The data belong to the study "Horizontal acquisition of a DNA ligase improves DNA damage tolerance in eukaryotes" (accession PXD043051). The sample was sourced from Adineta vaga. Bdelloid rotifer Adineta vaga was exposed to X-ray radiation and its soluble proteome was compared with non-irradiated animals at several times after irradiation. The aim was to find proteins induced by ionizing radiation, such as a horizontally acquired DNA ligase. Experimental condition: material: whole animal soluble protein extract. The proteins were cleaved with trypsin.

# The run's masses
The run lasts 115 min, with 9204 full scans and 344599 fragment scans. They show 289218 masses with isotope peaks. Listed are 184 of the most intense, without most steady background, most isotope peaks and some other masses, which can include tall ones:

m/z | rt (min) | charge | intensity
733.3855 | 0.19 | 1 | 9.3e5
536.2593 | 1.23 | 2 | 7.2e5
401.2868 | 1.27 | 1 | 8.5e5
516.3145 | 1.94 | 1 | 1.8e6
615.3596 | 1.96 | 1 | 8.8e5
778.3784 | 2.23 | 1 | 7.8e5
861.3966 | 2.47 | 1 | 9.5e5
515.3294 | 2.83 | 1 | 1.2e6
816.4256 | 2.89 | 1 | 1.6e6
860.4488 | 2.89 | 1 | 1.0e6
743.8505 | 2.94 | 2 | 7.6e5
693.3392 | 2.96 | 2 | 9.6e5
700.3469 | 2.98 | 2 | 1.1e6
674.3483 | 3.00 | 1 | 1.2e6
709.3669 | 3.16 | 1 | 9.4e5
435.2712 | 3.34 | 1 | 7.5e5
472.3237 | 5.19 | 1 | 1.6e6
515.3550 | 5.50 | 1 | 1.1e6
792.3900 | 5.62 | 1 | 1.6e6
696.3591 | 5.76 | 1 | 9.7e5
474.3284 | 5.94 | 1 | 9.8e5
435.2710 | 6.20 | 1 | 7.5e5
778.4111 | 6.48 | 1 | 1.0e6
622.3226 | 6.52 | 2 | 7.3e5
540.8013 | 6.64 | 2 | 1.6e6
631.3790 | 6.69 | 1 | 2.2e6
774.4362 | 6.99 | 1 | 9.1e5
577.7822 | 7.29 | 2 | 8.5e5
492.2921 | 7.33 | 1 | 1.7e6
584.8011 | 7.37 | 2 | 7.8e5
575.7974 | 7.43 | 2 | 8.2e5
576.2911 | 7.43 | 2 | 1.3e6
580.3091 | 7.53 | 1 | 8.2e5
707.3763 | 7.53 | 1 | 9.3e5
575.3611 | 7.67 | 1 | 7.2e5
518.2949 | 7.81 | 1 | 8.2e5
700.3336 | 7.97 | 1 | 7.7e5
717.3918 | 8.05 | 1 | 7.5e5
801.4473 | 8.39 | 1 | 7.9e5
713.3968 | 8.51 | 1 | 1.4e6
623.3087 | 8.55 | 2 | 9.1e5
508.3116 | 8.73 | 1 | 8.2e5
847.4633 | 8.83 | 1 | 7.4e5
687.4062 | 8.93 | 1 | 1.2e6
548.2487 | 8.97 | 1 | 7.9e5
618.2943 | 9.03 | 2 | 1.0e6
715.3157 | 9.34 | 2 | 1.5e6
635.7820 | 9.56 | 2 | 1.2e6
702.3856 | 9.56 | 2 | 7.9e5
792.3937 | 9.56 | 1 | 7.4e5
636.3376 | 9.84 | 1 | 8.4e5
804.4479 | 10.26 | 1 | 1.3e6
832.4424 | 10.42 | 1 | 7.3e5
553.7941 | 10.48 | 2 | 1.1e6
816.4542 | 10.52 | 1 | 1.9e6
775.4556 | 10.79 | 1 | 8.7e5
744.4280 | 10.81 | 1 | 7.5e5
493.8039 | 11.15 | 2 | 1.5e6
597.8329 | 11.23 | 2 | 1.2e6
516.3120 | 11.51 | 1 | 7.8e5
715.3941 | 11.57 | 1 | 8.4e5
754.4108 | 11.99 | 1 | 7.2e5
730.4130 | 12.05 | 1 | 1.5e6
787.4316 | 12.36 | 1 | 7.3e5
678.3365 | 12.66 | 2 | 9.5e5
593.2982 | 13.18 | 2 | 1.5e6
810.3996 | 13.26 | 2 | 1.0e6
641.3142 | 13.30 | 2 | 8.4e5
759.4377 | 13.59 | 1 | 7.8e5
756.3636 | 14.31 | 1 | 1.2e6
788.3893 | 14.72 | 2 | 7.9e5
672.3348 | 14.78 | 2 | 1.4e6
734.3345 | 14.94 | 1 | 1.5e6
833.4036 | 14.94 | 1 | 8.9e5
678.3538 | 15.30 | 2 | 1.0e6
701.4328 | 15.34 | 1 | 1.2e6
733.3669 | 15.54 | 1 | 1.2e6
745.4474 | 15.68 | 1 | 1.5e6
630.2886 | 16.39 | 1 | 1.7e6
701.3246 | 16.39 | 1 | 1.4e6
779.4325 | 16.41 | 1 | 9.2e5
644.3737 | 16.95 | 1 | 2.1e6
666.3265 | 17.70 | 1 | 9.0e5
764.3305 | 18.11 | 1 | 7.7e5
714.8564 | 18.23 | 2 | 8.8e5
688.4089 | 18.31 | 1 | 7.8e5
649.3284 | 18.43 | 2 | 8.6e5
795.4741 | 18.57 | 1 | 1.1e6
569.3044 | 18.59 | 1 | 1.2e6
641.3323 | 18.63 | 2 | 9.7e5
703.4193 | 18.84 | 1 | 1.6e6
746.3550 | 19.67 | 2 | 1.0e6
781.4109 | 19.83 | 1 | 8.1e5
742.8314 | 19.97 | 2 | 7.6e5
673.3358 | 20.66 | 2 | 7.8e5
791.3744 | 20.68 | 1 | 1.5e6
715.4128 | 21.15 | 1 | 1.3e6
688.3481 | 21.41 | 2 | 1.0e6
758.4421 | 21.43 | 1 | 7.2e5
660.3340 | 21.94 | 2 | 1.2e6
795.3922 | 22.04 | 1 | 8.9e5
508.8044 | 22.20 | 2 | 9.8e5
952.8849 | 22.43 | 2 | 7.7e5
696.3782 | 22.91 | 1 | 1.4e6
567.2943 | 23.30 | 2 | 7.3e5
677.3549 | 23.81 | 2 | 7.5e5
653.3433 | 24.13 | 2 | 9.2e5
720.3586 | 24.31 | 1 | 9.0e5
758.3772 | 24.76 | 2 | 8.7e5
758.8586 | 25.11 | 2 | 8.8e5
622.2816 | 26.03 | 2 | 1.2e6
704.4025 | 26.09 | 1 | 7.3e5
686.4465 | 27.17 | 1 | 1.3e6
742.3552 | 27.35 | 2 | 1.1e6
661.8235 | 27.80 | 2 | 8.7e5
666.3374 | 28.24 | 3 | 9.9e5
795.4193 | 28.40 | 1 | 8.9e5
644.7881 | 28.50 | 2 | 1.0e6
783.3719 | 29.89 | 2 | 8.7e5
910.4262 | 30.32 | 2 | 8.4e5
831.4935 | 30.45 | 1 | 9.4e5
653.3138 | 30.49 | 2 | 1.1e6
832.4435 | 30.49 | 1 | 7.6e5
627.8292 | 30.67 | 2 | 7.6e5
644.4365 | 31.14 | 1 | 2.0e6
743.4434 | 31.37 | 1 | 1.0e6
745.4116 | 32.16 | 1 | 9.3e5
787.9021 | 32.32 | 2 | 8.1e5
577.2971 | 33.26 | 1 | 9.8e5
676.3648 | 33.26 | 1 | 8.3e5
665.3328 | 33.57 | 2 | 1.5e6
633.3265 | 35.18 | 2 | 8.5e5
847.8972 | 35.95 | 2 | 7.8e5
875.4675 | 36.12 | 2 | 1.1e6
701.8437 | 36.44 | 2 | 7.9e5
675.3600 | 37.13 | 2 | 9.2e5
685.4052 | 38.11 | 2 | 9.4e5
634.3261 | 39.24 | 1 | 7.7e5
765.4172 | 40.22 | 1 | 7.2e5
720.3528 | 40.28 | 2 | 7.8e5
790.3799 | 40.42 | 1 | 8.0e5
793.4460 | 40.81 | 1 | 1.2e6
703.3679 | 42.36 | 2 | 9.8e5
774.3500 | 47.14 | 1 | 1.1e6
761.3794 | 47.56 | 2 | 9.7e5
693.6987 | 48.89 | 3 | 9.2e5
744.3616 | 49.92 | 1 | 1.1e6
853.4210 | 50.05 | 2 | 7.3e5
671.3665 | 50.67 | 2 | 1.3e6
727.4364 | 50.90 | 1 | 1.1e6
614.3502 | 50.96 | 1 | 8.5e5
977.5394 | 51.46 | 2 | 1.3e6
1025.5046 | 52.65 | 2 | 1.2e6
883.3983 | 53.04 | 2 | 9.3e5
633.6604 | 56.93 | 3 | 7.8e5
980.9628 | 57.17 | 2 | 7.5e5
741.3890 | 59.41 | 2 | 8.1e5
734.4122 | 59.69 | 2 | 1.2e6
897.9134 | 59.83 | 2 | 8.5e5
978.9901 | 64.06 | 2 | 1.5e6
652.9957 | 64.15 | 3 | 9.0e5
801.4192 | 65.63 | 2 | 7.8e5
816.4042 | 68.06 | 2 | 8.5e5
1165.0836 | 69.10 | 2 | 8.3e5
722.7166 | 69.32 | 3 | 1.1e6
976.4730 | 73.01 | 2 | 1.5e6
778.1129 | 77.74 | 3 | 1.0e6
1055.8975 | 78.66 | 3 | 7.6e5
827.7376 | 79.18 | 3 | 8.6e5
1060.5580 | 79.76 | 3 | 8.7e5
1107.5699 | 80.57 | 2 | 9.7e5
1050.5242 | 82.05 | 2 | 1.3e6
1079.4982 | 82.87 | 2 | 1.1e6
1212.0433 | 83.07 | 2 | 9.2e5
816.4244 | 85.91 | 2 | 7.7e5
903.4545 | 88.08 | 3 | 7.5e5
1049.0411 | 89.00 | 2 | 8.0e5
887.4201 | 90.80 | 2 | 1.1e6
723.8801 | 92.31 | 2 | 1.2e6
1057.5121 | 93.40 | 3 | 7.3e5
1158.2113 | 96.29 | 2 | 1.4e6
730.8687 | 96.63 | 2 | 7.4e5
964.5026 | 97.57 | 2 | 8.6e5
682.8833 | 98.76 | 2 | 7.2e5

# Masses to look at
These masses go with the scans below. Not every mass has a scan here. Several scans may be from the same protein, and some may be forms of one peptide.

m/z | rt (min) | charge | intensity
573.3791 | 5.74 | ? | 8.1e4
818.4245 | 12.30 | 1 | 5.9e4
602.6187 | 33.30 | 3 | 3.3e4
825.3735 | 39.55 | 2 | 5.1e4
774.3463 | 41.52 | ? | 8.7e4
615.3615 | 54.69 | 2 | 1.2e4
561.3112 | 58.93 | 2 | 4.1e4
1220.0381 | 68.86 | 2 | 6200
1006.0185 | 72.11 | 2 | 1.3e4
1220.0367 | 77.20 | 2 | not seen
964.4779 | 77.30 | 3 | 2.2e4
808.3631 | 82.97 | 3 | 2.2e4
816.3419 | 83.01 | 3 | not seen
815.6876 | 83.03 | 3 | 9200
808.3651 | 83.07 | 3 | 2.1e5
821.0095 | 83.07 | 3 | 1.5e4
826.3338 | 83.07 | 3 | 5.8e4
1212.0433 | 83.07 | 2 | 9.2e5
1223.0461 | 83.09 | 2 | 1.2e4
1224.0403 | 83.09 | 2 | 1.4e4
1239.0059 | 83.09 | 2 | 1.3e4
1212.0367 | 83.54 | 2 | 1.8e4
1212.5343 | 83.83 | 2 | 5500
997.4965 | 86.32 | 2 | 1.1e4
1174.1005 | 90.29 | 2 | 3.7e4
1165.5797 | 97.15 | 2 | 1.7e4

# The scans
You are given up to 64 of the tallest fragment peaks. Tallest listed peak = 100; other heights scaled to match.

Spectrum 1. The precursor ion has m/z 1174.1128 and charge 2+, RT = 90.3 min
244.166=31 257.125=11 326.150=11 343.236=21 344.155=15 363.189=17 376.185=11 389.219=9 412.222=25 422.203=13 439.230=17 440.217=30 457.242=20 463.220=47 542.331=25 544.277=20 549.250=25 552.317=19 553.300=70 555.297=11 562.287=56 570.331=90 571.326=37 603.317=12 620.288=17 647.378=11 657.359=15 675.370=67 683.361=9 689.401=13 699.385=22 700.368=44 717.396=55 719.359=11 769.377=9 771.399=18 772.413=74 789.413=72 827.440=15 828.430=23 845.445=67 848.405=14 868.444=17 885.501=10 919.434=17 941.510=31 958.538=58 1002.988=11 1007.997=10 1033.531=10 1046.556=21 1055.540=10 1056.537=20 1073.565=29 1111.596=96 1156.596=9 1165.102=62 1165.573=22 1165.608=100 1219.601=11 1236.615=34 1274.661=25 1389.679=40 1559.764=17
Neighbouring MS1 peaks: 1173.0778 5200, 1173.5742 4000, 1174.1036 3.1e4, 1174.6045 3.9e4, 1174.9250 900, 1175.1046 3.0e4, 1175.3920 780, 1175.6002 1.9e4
Proposed sequence: QQSLLFQIDYPEISDNIVPK
Posterior probability: 0.99
Peak annotations: y2 at 244.166, y3 at 343.236, y7 at 772.413, y8 at 885.501, y10 at 1111.596, y11 at 1274.661, y12 at 1389.679, b2 at 257.125, b3 at 344.155, b4 at 457.242, b5 at 570.331, b6 at 717.396, b7 at 845.445, b8 at 958.538, b9 at 1073.565, b10 at 1236.615, b3-H2O at 326.150, b4-H2O at 439.230, b4-NH3 at 440.217, b5-H2O at 552.317, b5-NH3 at 553.300, b6-H2O at 699.385, b6-NH3 at 700.368, b7-H2O at 827.440, b7-NH3 at 828.430, b8-NH3 at 941.510, b9-H2O at 1055.540, b9-NH3 at 1056.537, b10-NH3 at 1219.601, a5 at 542.331, a6 at 689.401, precursor-H2O 2+ at 1165.102, precursor-NH3 2+ at 1165.608, internal LFQ at 389.219

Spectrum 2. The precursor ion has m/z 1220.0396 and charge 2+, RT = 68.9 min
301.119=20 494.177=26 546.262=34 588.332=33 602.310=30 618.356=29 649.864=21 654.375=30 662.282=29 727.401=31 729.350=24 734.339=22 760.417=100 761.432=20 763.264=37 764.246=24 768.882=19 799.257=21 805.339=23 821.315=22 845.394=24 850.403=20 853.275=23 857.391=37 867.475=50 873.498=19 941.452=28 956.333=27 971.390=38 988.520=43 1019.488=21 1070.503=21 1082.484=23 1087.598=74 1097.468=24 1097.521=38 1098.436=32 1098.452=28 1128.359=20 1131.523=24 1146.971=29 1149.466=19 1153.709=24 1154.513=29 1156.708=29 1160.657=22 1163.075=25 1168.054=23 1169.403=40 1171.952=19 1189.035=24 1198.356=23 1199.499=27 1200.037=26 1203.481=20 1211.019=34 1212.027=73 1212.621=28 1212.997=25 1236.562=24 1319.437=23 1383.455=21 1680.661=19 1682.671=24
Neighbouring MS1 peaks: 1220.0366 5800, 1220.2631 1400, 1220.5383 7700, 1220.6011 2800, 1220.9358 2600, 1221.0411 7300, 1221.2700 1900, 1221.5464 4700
Proposed sequence: NADMSEDM(ox)QQDAVDIATQALEK
Posterior probability: 0.80
Not ruled out: NADM(ox)SEDMQQDAVDIATQALEK (0.10)
The fragments leave the site open.
Peak annotations under the best match: y5 at 588.332, y7 at 760.417, y8 at 873.498, y9 at 988.520, y10 at 1087.598, b3 at 301.119, b7 at 763.264, y21-NH3 2+ at 1154.513, precursor-H2O 2+ at 1211.019

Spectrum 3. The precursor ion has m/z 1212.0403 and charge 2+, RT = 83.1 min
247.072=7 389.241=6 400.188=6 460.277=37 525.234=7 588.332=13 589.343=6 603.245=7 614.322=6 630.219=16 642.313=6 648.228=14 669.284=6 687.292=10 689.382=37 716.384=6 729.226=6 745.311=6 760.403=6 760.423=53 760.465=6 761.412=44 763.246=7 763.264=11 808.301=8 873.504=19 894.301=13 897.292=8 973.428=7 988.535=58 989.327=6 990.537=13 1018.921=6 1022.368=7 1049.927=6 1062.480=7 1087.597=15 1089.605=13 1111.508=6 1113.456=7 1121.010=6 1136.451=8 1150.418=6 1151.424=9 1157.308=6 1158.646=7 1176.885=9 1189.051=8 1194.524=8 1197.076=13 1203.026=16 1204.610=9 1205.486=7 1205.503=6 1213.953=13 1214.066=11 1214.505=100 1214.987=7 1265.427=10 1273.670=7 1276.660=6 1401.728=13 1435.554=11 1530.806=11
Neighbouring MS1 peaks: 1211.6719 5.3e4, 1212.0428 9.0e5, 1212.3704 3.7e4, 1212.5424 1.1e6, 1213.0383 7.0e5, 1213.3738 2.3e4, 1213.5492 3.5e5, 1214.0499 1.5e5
Proposed sequence: NADMSEDMQQDAVDIATQALEK
Posterior probability: 0.99
Peak annotations: y3 at 389.241, y4 at 460.277, y5 at 588.332, y6 at 689.382, y7 at 760.423, y8 at 873.504, y9 at 988.535, y10 at 1087.597, y11 at 1158.646, y12 at 1273.670, y13 at 1401.728, b6 at 648.228, b7 at 763.264, b8 at 894.301, b9 at 1022.368, b10 at 1150.418, b11 at 1265.427, b13 at 1435.554, b6-H2O at 630.219, precursor-H2O 2+ at 1203.026

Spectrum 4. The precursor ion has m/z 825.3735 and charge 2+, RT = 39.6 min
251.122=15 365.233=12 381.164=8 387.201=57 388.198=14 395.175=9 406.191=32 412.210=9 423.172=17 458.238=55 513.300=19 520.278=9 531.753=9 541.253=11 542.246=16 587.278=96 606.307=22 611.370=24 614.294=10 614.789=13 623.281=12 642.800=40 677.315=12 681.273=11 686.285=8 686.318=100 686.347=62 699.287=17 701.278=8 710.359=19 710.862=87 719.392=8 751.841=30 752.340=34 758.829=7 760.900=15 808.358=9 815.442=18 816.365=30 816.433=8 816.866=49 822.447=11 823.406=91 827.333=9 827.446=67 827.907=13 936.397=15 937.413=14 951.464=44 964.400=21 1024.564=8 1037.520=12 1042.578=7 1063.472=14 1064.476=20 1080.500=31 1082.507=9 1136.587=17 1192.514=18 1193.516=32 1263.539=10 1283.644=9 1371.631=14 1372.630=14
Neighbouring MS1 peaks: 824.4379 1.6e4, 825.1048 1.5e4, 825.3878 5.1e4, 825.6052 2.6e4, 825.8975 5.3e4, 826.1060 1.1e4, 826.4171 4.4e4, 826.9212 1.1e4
Proposed sequence: FMSGFEQHVEAPDR
Posterior probability: 0.99
Peak annotations: y3 at 387.201, y4 at 458.238, y5 at 587.278, y6 at 686.347, y7 at 823.406, y7 2+ at 412.210, y8 at 951.464, y9 at 1080.500, y10 2+ at 614.294, y11 2+ at 642.800, y12 at 1371.631, y12 2+ at 686.318, y13 2+ at 751.841, b4 at 423.172, b6 at 699.287, b7 at 827.333, b8 at 964.400, b9 at 1063.472, b10 at 1192.514, b11 at 1263.539, y9-H2O 2+ at 531.753, y12-H2O 2+ at 677.315, b6-H2O at 681.273, b11-H2O 2+ at 623.281, a2 at 251.122, a4 at 395.175, precursor-H2O 2+ at 816.365, precursor-NH3 2+ at 816.866, y13 2+ 13C at 752.340, y12 13C at 1372.630

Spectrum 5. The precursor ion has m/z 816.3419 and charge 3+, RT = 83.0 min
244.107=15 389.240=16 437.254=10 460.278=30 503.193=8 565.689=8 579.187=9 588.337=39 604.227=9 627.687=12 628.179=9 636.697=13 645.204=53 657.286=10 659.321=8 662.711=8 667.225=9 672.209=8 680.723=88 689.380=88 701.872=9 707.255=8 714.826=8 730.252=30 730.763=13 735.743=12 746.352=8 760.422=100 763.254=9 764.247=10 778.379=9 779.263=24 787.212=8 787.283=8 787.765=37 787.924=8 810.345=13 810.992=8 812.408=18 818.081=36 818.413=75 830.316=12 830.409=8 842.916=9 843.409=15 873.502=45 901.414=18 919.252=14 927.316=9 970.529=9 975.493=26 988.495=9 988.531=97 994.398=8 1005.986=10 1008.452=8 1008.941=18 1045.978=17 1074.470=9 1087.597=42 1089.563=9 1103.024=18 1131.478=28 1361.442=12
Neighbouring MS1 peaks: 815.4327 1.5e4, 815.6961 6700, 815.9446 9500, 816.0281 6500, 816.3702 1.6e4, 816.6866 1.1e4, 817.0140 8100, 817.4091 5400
Against scan 3, the neutral mass is about 23.94 Da heavier. Shared peaks include scan 3's y3, y4, y5, y6, y7, y8, y9 and y10. Moved by the same mass: that scan's b7 to 787.212.
Proposed sequence: NADMSEDMQQDAVDIATQALEK plus an aluminium ion in place of three protons (+23.958 Da), site not determined
Posterior probability: 0.90
Peak annotations: y3 at 389.240, y4 at 460.278, y5 at 588.337, y6 at 689.380, y7 at 760.422, y8 at 873.502, y8 2+ at 437.254, y9 at 988.531, y10 at 1087.597, y18 2+ at 1008.452, y20 2+ at 1131.478, b7 at 787.212, y9-H2O at 970.529, precursor-H2O 3+ at 810.345, internal MQQD at 503.193

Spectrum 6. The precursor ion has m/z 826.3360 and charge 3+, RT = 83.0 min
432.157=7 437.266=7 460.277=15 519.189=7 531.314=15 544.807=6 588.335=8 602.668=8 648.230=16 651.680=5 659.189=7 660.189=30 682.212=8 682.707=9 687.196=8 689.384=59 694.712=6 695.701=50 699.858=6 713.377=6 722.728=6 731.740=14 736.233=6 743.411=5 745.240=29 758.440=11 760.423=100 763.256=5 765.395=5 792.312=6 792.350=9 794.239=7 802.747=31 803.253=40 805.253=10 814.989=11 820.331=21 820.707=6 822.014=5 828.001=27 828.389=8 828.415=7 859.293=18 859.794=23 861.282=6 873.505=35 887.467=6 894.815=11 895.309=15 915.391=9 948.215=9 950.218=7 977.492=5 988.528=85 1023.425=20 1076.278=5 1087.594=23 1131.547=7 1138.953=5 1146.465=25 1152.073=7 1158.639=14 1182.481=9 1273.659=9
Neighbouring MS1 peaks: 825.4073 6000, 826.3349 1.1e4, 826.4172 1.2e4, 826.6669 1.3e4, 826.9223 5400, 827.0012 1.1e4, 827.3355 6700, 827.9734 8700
Compared with scan 3, the neutral mass is about 53.92 Da heavier. Recurring here: that scan's y5, y6, y7, y8, y9, y10, y11 and y12. Shifted by that mass: scan 3's b9 to 1076.278.
Proposed sequence: NADMSEDM(ox)QQDAVDIATQALEK with a calcium ion in place of two protons (+37.947 Da); the site is not settled
Posterior probability: 0.90
Peak annotations: y4 at 460.277, y5 at 588.335, y6 at 689.384, y7 at 760.423, y8 at 873.505, y9 at 988.528, y10 at 1087.594, y11 at 1158.639, y12 at 1273.659, y14 2+ at 765.395, y16 2+ at 915.391, y18 2+ at 1023.425, y20 2+ at 1146.465, b4 at 432.157, b5 at 519.189, b6 at 648.230, b9 at 1076.278, precursor-H2O 3+ at 820.331

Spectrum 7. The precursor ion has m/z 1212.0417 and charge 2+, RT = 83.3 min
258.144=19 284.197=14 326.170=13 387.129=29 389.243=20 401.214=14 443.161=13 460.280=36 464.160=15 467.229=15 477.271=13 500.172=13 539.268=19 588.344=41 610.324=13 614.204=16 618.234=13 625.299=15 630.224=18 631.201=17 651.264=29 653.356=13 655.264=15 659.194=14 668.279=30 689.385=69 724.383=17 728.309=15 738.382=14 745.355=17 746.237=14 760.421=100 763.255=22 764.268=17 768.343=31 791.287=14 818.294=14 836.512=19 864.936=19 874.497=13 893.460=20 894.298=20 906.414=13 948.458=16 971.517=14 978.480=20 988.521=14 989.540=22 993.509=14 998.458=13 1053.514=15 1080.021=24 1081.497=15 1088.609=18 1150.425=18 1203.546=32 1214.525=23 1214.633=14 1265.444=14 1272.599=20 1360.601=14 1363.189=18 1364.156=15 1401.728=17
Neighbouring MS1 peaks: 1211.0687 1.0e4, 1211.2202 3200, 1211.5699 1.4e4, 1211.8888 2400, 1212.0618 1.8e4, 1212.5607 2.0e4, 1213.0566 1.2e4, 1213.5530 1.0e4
The same precursor as scan 3 and at about the same time. Recurring here: that scan's b11, y3, y4, y5, y6, y7, y9 and y13.
Proposed sequence: NADMSEDMQQDAVDIATQALEK
Posterior probability: 0.99
Peak annotations: y3 at 389.243, y4 at 460.280, y5 at 588.344, y6 at 689.385, y7 at 760.421, y9 at 988.521, y13 at 1401.728, b7 at 763.255, b8 at 894.298, b10 at 1150.425, b11 at 1265.444, y2-H2O at 258.144, y9-NH3 at 971.517, b6-H2O at 630.224, b6-NH3 at 631.201, b7-NH3 at 746.237, precursor-NH3 2+ at 1203.546

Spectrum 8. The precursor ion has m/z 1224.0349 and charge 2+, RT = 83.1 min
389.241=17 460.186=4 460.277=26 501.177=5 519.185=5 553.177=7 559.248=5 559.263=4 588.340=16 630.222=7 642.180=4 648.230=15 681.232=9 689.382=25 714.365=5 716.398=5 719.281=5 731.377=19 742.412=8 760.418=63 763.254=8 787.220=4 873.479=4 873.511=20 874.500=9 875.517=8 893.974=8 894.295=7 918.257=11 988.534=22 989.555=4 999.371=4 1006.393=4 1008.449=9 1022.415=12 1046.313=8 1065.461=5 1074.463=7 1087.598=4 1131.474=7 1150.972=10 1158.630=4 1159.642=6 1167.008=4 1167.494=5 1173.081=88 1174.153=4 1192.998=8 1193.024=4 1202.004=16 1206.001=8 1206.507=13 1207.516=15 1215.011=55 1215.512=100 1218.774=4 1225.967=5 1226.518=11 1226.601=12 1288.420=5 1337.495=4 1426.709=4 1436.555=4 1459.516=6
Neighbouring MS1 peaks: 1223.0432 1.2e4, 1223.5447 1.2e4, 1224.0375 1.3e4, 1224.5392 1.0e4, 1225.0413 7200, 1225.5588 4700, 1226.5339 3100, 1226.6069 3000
The same neutral mass as scan 5, at another charge and at about the same time. Recurring here: that scan's y5, y6, y7, y8, y9, y10, y18 2+ and y20 2+.
Proposed sequence: NADMSEDMQQDAVDIATQALEK with an aluminium ion in place of three protons (+23.958 Da); the site is not settled
Posterior probability: 0.90
Peak annotations: y3 at 389.241, y4 at 460.277, y5 at 588.340, y6 at 689.382, y7 at 760.418, y8 at 873.511, y9 at 988.534, y10 at 1087.598, y11 at 1158.630, y18 2+ at 1008.449, y20 2+ at 1131.474, y21 2+ at 1167.008, b5 at 519.185, b6 at 648.230, b7 at 787.220, b8 at 918.257, b9 at 1046.313, b13 at 1459.516, y7-H2O at 742.412, y19-NH3 2+ at 1065.461, b5-H2O at 501.177, b6-H2O at 630.222, precursor-H2O 2+ at 1215.011, precursor-NH3 2+ at 1215.512

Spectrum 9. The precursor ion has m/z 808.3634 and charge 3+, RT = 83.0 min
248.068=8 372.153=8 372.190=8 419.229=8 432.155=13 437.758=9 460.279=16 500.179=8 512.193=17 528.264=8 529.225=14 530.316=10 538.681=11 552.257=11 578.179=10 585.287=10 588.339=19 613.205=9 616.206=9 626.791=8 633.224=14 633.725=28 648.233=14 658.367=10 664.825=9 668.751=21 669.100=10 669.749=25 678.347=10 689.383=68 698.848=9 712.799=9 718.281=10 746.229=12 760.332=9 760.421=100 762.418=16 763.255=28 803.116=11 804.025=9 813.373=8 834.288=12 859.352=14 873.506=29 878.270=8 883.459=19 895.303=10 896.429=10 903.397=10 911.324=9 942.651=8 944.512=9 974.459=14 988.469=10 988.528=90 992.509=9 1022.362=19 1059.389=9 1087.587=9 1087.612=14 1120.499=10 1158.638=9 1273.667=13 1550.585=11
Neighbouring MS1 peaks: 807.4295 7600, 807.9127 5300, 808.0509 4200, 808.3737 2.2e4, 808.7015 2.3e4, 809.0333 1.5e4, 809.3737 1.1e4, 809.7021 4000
Same neutral mass as scan 7, in a different charge state and at about the same time. The peaks in common include scan 7's b7, y4, y5, y6, y7 and y9.
Proposed sequence: NADMSEDMQQDAVDIATQALEK
Posterior probability: 0.99
Peak annotations: y4 at 460.279, y5 at 588.339, y6 at 689.383, y7 at 760.421, y8 at 873.506, y9 at 988.528, y10 at 1087.587, y11 at 1158.638, y12 at 1273.667, b4 at 432.155, b6 at 648.233, b7 at 763.255, b9 at 1022.362, b14 at 1550.585, b7-NH3 at 746.229, internal QQD at 372.153, internal ATQA at 372.190

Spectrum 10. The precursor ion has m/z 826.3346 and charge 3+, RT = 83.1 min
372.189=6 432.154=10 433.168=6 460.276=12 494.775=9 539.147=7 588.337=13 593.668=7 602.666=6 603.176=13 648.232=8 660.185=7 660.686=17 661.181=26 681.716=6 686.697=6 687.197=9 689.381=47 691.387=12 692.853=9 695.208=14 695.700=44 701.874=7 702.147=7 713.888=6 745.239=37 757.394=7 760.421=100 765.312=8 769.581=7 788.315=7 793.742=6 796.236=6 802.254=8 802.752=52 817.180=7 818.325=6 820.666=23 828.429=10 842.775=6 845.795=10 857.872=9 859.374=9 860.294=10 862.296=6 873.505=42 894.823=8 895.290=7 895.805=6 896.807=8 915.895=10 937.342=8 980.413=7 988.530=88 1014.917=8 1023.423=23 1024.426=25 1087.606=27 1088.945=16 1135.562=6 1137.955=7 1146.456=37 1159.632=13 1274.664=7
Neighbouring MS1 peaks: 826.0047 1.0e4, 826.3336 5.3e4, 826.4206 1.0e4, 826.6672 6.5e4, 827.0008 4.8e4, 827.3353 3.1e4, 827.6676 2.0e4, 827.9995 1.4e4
Same precursor as scan 6 and at about the same time. A modification may sit on another residue here, which would move the fragments between the two sites. Shared peaks include scan 6's y5, y6, y7, y8, y9, y10, y18 2+ and y20 2+.
Proposed sequence: NADMSEDM(ox)QQDAVDIATQALEK + a calcium ion in place of two protons (+37.947 Da) (site open)
Posterior probability: 0.90
Peak annotations: y4 at 460.276, y5 at 588.337, y6 at 689.381, y7 at 760.421, y8 at 873.505, y9 at 988.530, y9 2+ at 494.775, y10 at 1087.606, y15 2+ at 857.872, y18 2+ at 1023.423, y19 2+ at 1088.945, y20 2+ at 1146.456, b4 at 432.154, b6 at 648.232, y18-NH3 2+ at 1014.917, y20-NH3 2+ at 1137.955, b7-H2O at 745.239, precursor-NH3 3+ at 820.666, internal ATQA at 372.189

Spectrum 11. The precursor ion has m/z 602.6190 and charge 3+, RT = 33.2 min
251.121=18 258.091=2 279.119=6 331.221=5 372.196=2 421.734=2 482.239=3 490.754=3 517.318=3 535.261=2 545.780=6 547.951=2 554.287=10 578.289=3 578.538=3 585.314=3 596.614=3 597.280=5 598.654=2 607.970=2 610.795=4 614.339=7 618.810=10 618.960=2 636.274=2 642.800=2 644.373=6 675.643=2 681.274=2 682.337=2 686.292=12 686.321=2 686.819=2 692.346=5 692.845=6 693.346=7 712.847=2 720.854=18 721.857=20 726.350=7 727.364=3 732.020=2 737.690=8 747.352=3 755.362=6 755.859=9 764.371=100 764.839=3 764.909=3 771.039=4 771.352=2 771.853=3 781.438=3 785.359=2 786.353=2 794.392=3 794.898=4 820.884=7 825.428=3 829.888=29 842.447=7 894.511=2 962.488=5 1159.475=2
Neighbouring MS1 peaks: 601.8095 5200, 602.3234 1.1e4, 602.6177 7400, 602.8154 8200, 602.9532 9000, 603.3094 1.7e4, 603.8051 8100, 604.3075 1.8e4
Relative to scan 4, the neutral mass is about 156.10 Da heavier. Moved by the same mass, divided by the ion's charge: that scan's y4 to 614.339 (y5 here), y6 to 842.447 (y7 here), y10 2+ to 692.346 (y11 2+ here), y11 2+ to 720.854 (y12 2+ here), y12 2+ to 764.371 (y13 2+ here).
Proposed sequence: FMSGFEQHVEAPDRR
Posterior probability: 0.99
Peak annotations: y2 at 331.221, y5 at 614.339, y6 2+ at 372.196, y7 at 842.447, y7 2+ at 421.734, y9 2+ at 554.287, y10 2+ at 618.810, y11 2+ at 692.346, y12 2+ at 720.854, y13 2+ at 764.371, y14 2+ at 829.888, b2 at 279.119, y6-NH3 at 726.350, y7-NH3 at 825.428, y8-NH3 at 962.488, y9-NH3 2+ at 545.780, y13-H2O 2+ at 755.362, y13-NH3 2+ at 755.859, y14-H2O 2+ at 820.884, b6-H2O at 681.274, a2 at 251.121, precursor-H2O 3+ at 596.614, y11 2+ 13C at 692.845, y11 2+ 13C2 at 693.346

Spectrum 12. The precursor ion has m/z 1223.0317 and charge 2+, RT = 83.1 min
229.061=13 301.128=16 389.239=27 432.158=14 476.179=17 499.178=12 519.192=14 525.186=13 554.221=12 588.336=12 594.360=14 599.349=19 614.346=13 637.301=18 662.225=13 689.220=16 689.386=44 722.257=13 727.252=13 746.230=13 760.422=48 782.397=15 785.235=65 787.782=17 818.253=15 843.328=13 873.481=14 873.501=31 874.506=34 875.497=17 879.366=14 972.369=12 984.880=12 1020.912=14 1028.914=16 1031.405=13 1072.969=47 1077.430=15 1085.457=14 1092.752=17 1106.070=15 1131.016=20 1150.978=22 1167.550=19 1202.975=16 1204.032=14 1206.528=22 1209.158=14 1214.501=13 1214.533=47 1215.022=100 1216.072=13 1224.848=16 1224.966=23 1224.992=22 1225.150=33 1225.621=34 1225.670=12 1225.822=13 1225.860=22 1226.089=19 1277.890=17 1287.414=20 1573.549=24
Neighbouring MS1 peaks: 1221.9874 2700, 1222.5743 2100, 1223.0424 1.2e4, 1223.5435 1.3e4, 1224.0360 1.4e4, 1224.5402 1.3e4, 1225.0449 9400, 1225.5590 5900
Proposed sequence: NADMSEDMQQDAVDIATQALEK with a sodium ion in place of a proton (+21.982 Da); the site is not settled
Posterior probability: 0.40
Peak annotations: y3 at 389.239, y5 at 588.336, y6 at 689.386, y7 at 760.422, y8 at 873.501, y19 2+ at 1072.969, b4 at 432.158, b5 at 519.192, b7 at 785.235, b11 at 1287.414, precursor-NH3 2+ at 1214.501, y8 13C at 874.506

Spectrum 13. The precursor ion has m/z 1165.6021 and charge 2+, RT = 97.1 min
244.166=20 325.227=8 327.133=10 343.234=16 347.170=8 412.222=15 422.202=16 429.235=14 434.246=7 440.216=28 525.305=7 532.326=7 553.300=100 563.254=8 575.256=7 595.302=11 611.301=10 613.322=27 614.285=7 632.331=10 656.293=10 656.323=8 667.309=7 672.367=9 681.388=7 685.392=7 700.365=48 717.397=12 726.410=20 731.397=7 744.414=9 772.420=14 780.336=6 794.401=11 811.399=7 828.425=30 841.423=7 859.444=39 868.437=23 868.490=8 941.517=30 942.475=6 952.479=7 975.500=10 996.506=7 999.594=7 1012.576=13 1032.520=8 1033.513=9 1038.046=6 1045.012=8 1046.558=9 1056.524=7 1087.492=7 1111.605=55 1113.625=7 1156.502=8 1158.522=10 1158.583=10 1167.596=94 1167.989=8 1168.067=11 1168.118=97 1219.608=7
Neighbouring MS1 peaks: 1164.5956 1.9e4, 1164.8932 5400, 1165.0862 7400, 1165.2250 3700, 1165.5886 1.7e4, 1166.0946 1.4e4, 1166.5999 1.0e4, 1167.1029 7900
Relative to scan 1, this peptide measures about 17.02 Da lighter. Shared peaks include scan 1's y2, y3, y7 and y10. Moved by the same mass: scan 1's b3 to 327.133, b4 to 440.216, b5 to 553.300, b6 to 700.365, b7 to 828.425.
Proposed sequence: (pyro)-QQSLLFQIDYPEISDNIVPK
Posterior probability: 0.99
Peak annotations: y2 at 244.166, y3 at 343.234, y6 at 685.392, y7 at 772.420, y10 at 1111.605, b3 at 327.133, b4 at 440.216, b5 at 553.300, b6 at 700.365, b7 at 828.425, b8 at 941.517, b9 at 1056.524, b10 at 1219.608, y3-H2O at 325.227, y8-NH3 at 868.490, b4-H2O at 422.202, b7-NH3 at 811.399, a4 at 412.222, a5 at 525.305, internal PEISDN at 656.293

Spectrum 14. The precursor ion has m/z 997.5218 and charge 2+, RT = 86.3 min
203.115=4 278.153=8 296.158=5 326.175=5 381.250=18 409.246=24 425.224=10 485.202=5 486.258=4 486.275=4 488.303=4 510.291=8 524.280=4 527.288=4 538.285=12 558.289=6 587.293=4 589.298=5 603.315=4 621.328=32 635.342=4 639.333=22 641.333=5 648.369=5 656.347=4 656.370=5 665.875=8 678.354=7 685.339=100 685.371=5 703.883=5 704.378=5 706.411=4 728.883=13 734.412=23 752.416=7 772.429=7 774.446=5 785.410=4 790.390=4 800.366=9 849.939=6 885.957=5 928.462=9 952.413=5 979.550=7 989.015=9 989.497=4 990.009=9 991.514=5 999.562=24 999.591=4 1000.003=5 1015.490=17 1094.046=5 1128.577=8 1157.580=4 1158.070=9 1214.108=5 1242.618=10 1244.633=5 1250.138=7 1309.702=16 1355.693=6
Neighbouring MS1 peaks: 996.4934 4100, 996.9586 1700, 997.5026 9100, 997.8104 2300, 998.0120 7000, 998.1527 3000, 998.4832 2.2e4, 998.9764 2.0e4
Proposed sequence: (pyro)-QLALETINLSKDPYFMK
Posterior probability: 0.99
Peak annotations: y2 at 278.153, y3 at 425.224, y5 at 685.339, y6 at 800.366, y7 at 928.462, y8 at 1015.490, y9 at 1128.577, y10 at 1242.618, y11 at 1355.693, y11 2+ at 678.354, y12 2+ at 728.883, y14 2+ at 849.939, b3 at 296.158, b4 at 409.246, b5 at 538.285, b6 at 639.333, b7 at 752.416, b9 at 979.550, b12 at 1309.702, b13 2+ at 703.883, b14 2+ at 785.410, b6-H2O at 621.328, b7-H2O at 734.412, a4 at 381.250, a5 at 510.291, precursor-NH3 2+ at 989.015

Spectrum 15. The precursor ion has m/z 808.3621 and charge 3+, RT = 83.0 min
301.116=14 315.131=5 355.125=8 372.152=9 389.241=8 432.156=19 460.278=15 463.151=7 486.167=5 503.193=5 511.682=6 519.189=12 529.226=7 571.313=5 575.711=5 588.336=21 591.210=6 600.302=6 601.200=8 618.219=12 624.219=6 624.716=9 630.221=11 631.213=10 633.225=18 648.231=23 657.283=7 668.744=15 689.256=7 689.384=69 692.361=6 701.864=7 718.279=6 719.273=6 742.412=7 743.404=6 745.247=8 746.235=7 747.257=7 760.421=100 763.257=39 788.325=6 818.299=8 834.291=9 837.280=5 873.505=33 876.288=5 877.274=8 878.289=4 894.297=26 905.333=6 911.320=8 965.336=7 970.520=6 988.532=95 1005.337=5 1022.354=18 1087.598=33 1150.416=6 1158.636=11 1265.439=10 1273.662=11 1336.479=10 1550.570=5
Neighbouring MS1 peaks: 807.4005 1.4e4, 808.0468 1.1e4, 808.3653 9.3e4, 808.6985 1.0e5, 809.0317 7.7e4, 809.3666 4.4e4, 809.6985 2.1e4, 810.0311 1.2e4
The same neutral mass as scan 3, in a different charge state and at about the same time. Recurring here: that scan's y5, y6, y7, y8, y9, y10, y11 and y12.
Proposed sequence: NADMSEDMQQDAVDIATQALEK
Posterior probability: 0.99
Peak annotations: y3 at 389.241, y4 at 460.278, y5 at 588.336, y6 at 689.384, y7 at 760.421, y8 at 873.505, y9 at 988.532, y10 at 1087.598, y11 at 1158.636, y12 at 1273.662, b3 at 301.116, b4 at 432.156, b5 at 519.189, b6 at 648.231, b7 at 763.257, b8 at 894.297, b9 at 1022.354, b10 at 1150.416, b11 at 1265.439, b12 at 1336.479, b14 at 1550.570, y5-NH3 at 571.313, y7-H2O at 742.412, y9-H2O at 970.520, y13-H2O 2+ at 692.361, b6-H2O at 630.221, b7-H2O at 745.247, b7-NH3 at 746.235, b8-H2O at 876.288, b8-NH3 at 877.274, b9-NH3 at 1005.337, internal QDA at 315.131, internal QQD at 372.152, internal DMSE at 463.151, internal DMQQ at 503.193

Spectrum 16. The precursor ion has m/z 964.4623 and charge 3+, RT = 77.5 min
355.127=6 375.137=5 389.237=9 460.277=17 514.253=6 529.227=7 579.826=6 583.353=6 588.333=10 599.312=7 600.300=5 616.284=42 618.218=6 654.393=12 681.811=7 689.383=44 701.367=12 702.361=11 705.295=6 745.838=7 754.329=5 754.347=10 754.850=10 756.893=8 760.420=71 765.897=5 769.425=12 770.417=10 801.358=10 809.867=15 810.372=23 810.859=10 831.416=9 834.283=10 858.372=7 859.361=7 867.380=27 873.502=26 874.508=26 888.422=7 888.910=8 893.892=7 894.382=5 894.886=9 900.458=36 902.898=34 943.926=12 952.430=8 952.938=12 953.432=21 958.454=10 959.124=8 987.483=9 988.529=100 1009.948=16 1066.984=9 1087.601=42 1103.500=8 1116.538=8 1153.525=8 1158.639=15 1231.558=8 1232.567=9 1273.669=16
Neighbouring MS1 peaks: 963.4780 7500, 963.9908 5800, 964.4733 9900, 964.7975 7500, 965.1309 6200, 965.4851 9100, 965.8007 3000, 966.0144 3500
Relative to scan 7, this peptide measures about 468.30 Da heavier. The peaks in common include that scan's y3, y4, y5, y6, y7 and y9. Moved by the same mass: that scan's b7 to 1231.558 (b11 here).
Proposed sequence: AVIK(cam)NADMSEDMQQDAVDIATQALEK
Posterior probability: 0.70
Peak annotations: y3 at 389.237, y4 at 460.277, y5 at 588.333, y6 at 689.383, y7 at 760.420, y8 at 873.502, y9 at 988.529, y10 at 1087.601, y11 at 1158.639, y11 2+ at 579.826, y12 at 1273.669, y13 2+ at 701.367, y16 2+ at 888.422, y17 2+ at 952.938, b5 at 583.353, b6 at 654.393, b7 at 769.425, b8 at 900.458, b9 at 987.483, b10 at 1116.538, b11 at 1231.558, b11 2+ at 616.284, b12 2+ at 681.811, b13 2+ at 745.838, b14 2+ at 809.867, b15 2+ at 867.380, b16 2+ at 902.898, b17 2+ at 952.430, b18 2+ at 1009.948, y14-NH3 2+ at 756.893, b14-NH3 2+ at 801.358, b15-H2O 2+ at 858.372, b16-H2O 2+ at 893.892, b16-NH3 2+ at 894.382, b17-NH3 2+ at 943.926, precursor-H2O 3+ at 958.454, b14 2+ 13C at 810.372, y8 13C at 874.508, b16-NH3 2+ 13C at 894.886, y17 2+ 13C at 953.432, b11 13C at 1232.567

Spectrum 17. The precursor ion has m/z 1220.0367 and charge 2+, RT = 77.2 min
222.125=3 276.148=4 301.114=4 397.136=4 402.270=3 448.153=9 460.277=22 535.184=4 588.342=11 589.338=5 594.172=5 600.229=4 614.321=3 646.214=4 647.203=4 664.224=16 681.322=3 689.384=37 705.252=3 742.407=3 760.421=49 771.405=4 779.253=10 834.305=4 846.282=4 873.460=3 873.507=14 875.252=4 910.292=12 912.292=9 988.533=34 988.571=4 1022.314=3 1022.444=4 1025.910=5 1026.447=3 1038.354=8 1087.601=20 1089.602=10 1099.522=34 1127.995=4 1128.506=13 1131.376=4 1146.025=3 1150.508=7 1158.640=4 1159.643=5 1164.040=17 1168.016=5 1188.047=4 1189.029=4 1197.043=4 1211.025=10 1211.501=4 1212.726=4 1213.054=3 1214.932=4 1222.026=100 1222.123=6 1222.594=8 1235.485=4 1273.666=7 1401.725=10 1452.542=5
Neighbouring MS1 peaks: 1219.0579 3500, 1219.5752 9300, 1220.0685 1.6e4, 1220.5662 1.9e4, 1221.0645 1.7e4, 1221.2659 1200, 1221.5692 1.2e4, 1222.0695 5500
Against scan 7, this peptide measures about 15.99 Da heavier. The peaks in common include that scan's y4, y5, y6, y7, y9 and y13. Shifted by that mass: that scan's b7 to 779.253, b8 to 910.292.
Proposed sequence: NADM(ox)SEDMQQDAVDIATQALEK
Posterior probability: 0.99
Peak annotations: y4 at 460.277, y5 at 588.342, y6 at 689.384, y7 at 760.421, y8 at 873.507, y9 at 988.533, y10 at 1087.601, y11 at 1158.640, y12 at 1273.666, y13 at 1401.725, b3 at 301.114, b4 at 448.153, b5 at 535.184, b6 at 664.224, b7 at 779.253, b8 at 910.292, b9 at 1038.354, y7-H2O at 742.407, b6-CH4SO at 600.229, b6-H2O at 646.214, b6-NH3 at 647.203, precursor-CH4SO 2+ at 1188.047, precursor-H2O 2+ at 1211.025, y11 13C at 1159.643

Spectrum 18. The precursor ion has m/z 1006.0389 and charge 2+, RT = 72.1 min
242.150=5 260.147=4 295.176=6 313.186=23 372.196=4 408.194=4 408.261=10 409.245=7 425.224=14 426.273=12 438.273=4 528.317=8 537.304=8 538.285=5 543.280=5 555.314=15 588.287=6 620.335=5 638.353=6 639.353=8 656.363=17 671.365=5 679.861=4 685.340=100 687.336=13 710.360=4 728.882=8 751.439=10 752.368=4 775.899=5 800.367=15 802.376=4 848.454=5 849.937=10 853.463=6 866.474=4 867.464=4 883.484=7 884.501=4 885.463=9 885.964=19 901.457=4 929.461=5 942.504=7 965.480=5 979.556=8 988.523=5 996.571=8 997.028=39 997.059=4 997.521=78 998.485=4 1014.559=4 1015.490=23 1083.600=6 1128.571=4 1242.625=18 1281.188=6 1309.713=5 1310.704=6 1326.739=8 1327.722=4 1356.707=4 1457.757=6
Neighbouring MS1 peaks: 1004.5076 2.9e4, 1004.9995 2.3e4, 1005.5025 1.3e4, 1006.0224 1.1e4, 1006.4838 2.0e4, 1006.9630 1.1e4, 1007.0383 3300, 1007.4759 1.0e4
Relative to scan 14, the neutral mass is about 17.03 Da heavier. Shared peaks include that scan's y3, y5, y6, y8, y9, y10, y12 2+ and y14 2+. Moved by the same mass: scan 14's b3 to 313.186, b4 to 426.273, b5 to 555.314, b6 to 656.363, b9 to 996.571.
Proposed sequence: QLALETINLSKDPYFMK
Posterior probability: 0.99
Peak annotations: y3 at 425.224, y4 at 588.287, y5 at 685.340, y6 at 800.367, y8 at 1015.490, y9 at 1128.571, y10 at 1242.625, y12 2+ at 728.882, y14 2+ at 849.937, y15 2+ at 885.463, b2 at 242.150, b3 at 313.186, b4 at 426.273, b5 at 555.314, b6 at 656.363, b8 at 883.484, b9 at 996.571, b10 at 1083.600, b12 at 1326.739, b15 2+ at 867.464, y3-NH3 at 408.194, y8-NH3 at 998.485, b3-H2O at 295.176, b4-H2O at 408.261, b4-NH3 at 409.245, b5-H2O at 537.304, b5-NH3 at 538.285, b6-H2O at 638.353, b7-H2O at 751.439, b8-NH3 at 866.474, b9-NH3 at 979.556, b12-NH3 at 1309.713, precursor-H2O 2+ at 997.028, precursor-NH3 2+ at 997.521, y15 2+ 13C at 885.964

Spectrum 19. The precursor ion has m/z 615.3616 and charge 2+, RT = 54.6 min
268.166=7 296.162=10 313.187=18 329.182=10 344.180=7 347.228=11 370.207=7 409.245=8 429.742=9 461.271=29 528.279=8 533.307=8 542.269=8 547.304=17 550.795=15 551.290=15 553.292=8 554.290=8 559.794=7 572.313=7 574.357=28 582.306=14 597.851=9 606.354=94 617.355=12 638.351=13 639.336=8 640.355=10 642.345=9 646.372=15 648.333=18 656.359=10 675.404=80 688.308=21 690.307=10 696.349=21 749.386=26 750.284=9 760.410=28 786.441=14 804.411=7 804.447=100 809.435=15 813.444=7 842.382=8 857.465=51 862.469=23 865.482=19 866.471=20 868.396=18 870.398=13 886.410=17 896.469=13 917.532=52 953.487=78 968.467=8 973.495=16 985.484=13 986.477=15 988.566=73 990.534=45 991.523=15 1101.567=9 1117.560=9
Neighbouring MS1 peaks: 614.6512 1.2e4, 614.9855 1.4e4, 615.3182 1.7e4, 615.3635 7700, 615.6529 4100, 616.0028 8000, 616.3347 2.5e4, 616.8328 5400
Against scan 18, this peptide measures about 781.35 Da lighter. Recurring here: that scan's b3 and b6. Moved by the same mass: that scan's y10 to 461.271 (y4 here).
Proposed sequence: QLALETINLSK
Posterior probability: 0.99
Peak annotations: y3 at 347.228, y4 at 461.271, y5 at 574.357, y6 at 675.404, y7 at 804.447, y8 at 917.532, y9 at 988.566, b3 at 313.187, b6 at 656.359, y7-H2O at 786.441, b3-NH3 at 296.162, b4-NH3 at 409.245, b6-H2O at 638.351, b6-NH3 at 639.336, b8-H2O at 865.482, precursor-H2O 2+ at 606.354, internal TIN at 329.182, internal LET at 344.180

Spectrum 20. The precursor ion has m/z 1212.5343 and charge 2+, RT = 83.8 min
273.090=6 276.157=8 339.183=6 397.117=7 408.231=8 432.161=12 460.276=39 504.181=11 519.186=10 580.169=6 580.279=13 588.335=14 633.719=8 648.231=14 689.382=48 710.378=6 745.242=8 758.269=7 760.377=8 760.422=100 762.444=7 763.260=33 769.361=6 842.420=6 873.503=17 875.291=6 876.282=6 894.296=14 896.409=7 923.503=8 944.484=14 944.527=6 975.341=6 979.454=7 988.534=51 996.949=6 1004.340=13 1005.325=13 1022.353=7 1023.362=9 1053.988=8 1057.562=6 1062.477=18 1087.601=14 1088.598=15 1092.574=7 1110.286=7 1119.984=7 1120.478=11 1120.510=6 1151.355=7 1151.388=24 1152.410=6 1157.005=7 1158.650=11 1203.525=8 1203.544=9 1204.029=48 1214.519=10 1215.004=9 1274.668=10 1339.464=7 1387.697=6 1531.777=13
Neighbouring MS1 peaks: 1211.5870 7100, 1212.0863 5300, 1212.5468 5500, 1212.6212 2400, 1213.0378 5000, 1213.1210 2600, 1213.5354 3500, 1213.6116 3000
Compared with scan 7, this peptide measures about 0.99 Da heavier. The peaks in common include scan 7's b7, b8, y4, y5, y6, y7 and y9. Moved by the same mass: that scan's b10 to 1151.388.
Proposed sequence: NADMSEDMQQ(deam)DAVDIATQALEK
Posterior probability: 0.75
Not ruled out: NADMSEDMQQDAVDIATQALEK with an M+1 precursor (0.10); NADMSEDMQ(deam)QDAVDIATQALEK (0.05)
Peak annotations under the best match: y2 at 276.157, y4 at 460.276, y5 at 588.335, y6 at 689.382, y7 at 760.422, y8 at 873.503, y9 at 988.534, y10 at 1087.601, y11 at 1158.650, y18 2+ at 996.949, y19 2+ at 1062.477, y20 2+ at 1119.984, b4 at 432.161, b5 at 519.186, b6 at 648.231, b7 at 763.260, b8 at 894.296, b9 at 1022.353, b10 at 1151.388, b7-H2O at 745.242, b8-H2O at 876.282, b9-H2O at 1004.340, b9-NH3 at 1005.325, precursor-H2O 2+ at 1203.525, precursor-NH3 2+ at 1204.029, y10 13C at 1088.598, y20 2+ 13C at 1120.478

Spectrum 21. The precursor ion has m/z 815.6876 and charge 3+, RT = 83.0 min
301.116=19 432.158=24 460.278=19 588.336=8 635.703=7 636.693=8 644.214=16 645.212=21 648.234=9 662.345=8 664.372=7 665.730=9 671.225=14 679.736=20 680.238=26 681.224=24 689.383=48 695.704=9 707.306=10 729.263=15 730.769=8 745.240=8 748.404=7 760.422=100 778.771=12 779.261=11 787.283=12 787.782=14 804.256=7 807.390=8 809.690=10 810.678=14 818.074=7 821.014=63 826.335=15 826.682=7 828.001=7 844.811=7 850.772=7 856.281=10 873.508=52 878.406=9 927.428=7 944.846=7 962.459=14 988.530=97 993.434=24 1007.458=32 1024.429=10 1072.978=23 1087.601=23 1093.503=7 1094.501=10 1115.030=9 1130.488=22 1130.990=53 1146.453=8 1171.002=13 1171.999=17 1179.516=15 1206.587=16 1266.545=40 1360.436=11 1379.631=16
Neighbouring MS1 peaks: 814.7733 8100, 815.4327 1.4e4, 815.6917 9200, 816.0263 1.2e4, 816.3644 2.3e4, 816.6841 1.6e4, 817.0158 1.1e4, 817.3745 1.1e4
Against scan 7, the neutral mass is about 21.97 Da heavier. Recurring here: scan 7's y4, y5, y6, y7 and y9.
Proposed sequence: NADMSEDMQQDAVDIATQALEK and a sodium ion in place of a proton (+21.982 Da), position not fixed by the fragments
Posterior probability: 0.90
Peak annotations: y4 at 460.278, y5 at 588.336, y6 at 689.383, y7 at 760.422, y8 at 873.508, y9 at 988.530, y10 at 1087.601, y18 2+ at 1007.458, y19 2+ at 1072.978, y20 2+ at 1130.488, b3 at 301.116, b4 at 432.158, b6 at 648.234, b7-H2O at 745.240, precursor-H2O 3+ at 809.690, y20 2+ 13C at 1130.990

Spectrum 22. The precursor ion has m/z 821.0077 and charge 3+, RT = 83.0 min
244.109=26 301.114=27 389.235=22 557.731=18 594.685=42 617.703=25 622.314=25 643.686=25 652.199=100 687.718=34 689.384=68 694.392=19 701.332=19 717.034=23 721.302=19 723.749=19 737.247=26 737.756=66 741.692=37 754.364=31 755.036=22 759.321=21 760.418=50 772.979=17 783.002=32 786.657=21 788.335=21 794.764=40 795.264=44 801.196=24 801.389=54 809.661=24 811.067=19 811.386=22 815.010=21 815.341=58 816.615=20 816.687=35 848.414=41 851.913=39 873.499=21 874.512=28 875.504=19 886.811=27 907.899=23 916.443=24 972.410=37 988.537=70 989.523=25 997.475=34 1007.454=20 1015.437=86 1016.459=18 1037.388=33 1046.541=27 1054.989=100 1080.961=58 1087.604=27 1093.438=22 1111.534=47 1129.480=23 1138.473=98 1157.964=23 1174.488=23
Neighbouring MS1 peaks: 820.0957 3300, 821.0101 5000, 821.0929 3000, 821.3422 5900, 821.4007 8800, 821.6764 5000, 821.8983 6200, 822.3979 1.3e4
Proposed sequence: NADMSEDMQQDAVDIATQALEK with a calcium ion in place of two protons (+37.947 Da); the site is not settled
Posterior probability: 0.40
Peak annotations: y3 at 389.235, y6 at 689.384, y7 at 760.418, y8 at 873.499, y9 at 988.537, y10 at 1087.604, y18 2+ at 1015.437, y19 2+ at 1080.961, y20 2+ at 1138.473, y20 3+ at 759.321, b3 at 301.114, b7 at 801.196, y20-H2O 2+ at 1129.480, precursor-H2O 3+ at 815.010, precursor-NH3 3+ at 815.341

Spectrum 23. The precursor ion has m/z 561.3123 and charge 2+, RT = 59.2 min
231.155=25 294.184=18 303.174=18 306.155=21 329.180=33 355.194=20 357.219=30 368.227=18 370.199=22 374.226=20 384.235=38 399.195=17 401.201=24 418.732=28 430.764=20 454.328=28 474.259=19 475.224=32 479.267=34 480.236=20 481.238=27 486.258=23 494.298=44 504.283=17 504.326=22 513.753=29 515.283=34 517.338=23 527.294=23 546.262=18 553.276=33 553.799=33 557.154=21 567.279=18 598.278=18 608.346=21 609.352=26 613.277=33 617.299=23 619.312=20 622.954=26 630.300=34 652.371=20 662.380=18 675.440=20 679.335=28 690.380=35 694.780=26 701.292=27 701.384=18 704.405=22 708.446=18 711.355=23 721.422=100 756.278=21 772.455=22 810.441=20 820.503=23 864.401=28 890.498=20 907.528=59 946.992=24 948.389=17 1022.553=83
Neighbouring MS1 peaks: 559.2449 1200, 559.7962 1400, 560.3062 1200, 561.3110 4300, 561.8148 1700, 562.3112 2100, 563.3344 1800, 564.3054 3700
Proposed sequence: no peptide assigned

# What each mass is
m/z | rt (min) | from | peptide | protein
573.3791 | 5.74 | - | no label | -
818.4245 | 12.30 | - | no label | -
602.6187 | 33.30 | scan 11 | FMSGFEQHVEAPDRR | Splicing factor 3A subunit 2 (A0A813QYC2)
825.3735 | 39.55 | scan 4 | FMSGFEQHVEAPDR | Splicing factor 3A subunit 2 (A0A813QYC2)
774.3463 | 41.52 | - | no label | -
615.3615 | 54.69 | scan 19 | QLALETINLSK | Splicing factor 3A subunit 2 (A0A813QYC2)
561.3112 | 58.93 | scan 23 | no label | -
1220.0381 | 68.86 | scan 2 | NADMSEDM(ox)QQDAVDIATQALEK (site uncertain) | G-protein coupled receptors family 1 profile domain-containing protein (A0A814PGN7)
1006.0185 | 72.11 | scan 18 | QLALETINLSKDPYFMK | Splicing factor 3A subunit 2 (A0A813QYC2)
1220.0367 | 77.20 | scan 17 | NADM(ox)SEDMQQDAVDIATQALEK | G-protein coupled receptors family 1 profile domain-containing protein (A0A814PGN7)
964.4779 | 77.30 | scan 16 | AVIK(cam)NADMSEDMQQDAVDIATQALEK (uncertain) | G-protein coupled receptors family 1 profile domain-containing protein (A0A814PGN7), if the peptide is right
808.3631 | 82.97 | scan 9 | NADMSEDMQQDAVDIATQALEK | G-protein coupled receptors family 1 profile domain-containing protein (A0A814PGN7)
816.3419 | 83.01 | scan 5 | NADMSEDMQQDAVDIATQALEK with an aluminium ion in place of three protons (+23.958 Da) (unlocalised) | G-protein coupled receptors family 1 profile domain-containing protein (A0A814PGN7)
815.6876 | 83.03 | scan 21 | NADMSEDMQQDAVDIATQALEK and a sodium ion in place of a proton (+21.982 Da), position not fixed by the fragments | G-protein coupled receptors family 1 profile domain-containing protein (A0A814PGN7)
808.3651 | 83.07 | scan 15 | NADMSEDMQQDAVDIATQALEK | G-protein coupled receptors family 1 profile domain-containing protein (A0A814PGN7)
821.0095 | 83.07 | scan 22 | NADMSEDMQQDAVDIATQALEK with a calcium ion in place of two protons (+37.947 Da) (unlocalised) (only a guess) | G-protein coupled receptors family 1 profile domain-containing protein (A0A814PGN7), if the peptide is right
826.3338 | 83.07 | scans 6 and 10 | NADMSEDM(ox)QQDAVDIATQALEK with a calcium ion in place of two protons (+37.947 Da); the site is not settled | G-protein coupled receptors family 1 profile domain-containing protein (A0A814PGN7)
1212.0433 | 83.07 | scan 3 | NADMSEDMQQDAVDIATQALEK | G-protein coupled receptors family 1 profile domain-containing protein (A0A814PGN7)
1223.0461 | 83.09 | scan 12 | NADMSEDMQQDAVDIATQALEK with a sodium ion in place of a proton (+21.982 Da) (unlocalised) (only a guess) | G-protein coupled receptors family 1 profile domain-containing protein (A0A814PGN7), if the peptide is right
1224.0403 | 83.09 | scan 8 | NADMSEDMQQDAVDIATQALEK with an aluminium ion in place of three protons (+23.958 Da) (unlocalised) | G-protein coupled receptors family 1 profile domain-containing protein (A0A814PGN7)
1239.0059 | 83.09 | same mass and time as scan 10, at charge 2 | NADMSEDM(ox)QQDAVDIATQALEK with a calcium ion in place of two protons (+37.947 Da); the site is not settled | G-protein coupled receptors family 1 profile domain-containing protein (A0A814PGN7)
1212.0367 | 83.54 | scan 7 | NADMSEDMQQDAVDIATQALEK | G-protein coupled receptors family 1 profile domain-containing protein (A0A814PGN7)
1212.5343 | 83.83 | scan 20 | NADMSEDMQQ(deam)DAVDIATQALEK (modification uncertain) | G-protein coupled receptors family 1 profile domain-containing protein (A0A814PGN7)
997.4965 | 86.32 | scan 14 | (pyro)-QLALETINLSKDPYFMK | Splicing factor 3A subunit 2 (A0A813QYC2)
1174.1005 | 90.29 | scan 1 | QQSLLFQIDYPEISDNIVPK | Splicing factor 3A subunit 2 (A0A813QYC2)
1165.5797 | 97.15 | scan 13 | (pyro)-QQSLLFQIDYPEISDNIVPK | Splicing factor 3A subunit 2 (A0A813QYC2)

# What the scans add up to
- Scans 1, 4, 11, 13, 14, 18 and 19: 5 peptides of Splicing factor 3A subunit 2 (EDS130_LOCUS3434, A0A813QYC2, Adineta ricciae). These scans cover residues 32-48, 129-148 and 151-165 of its 247 residues.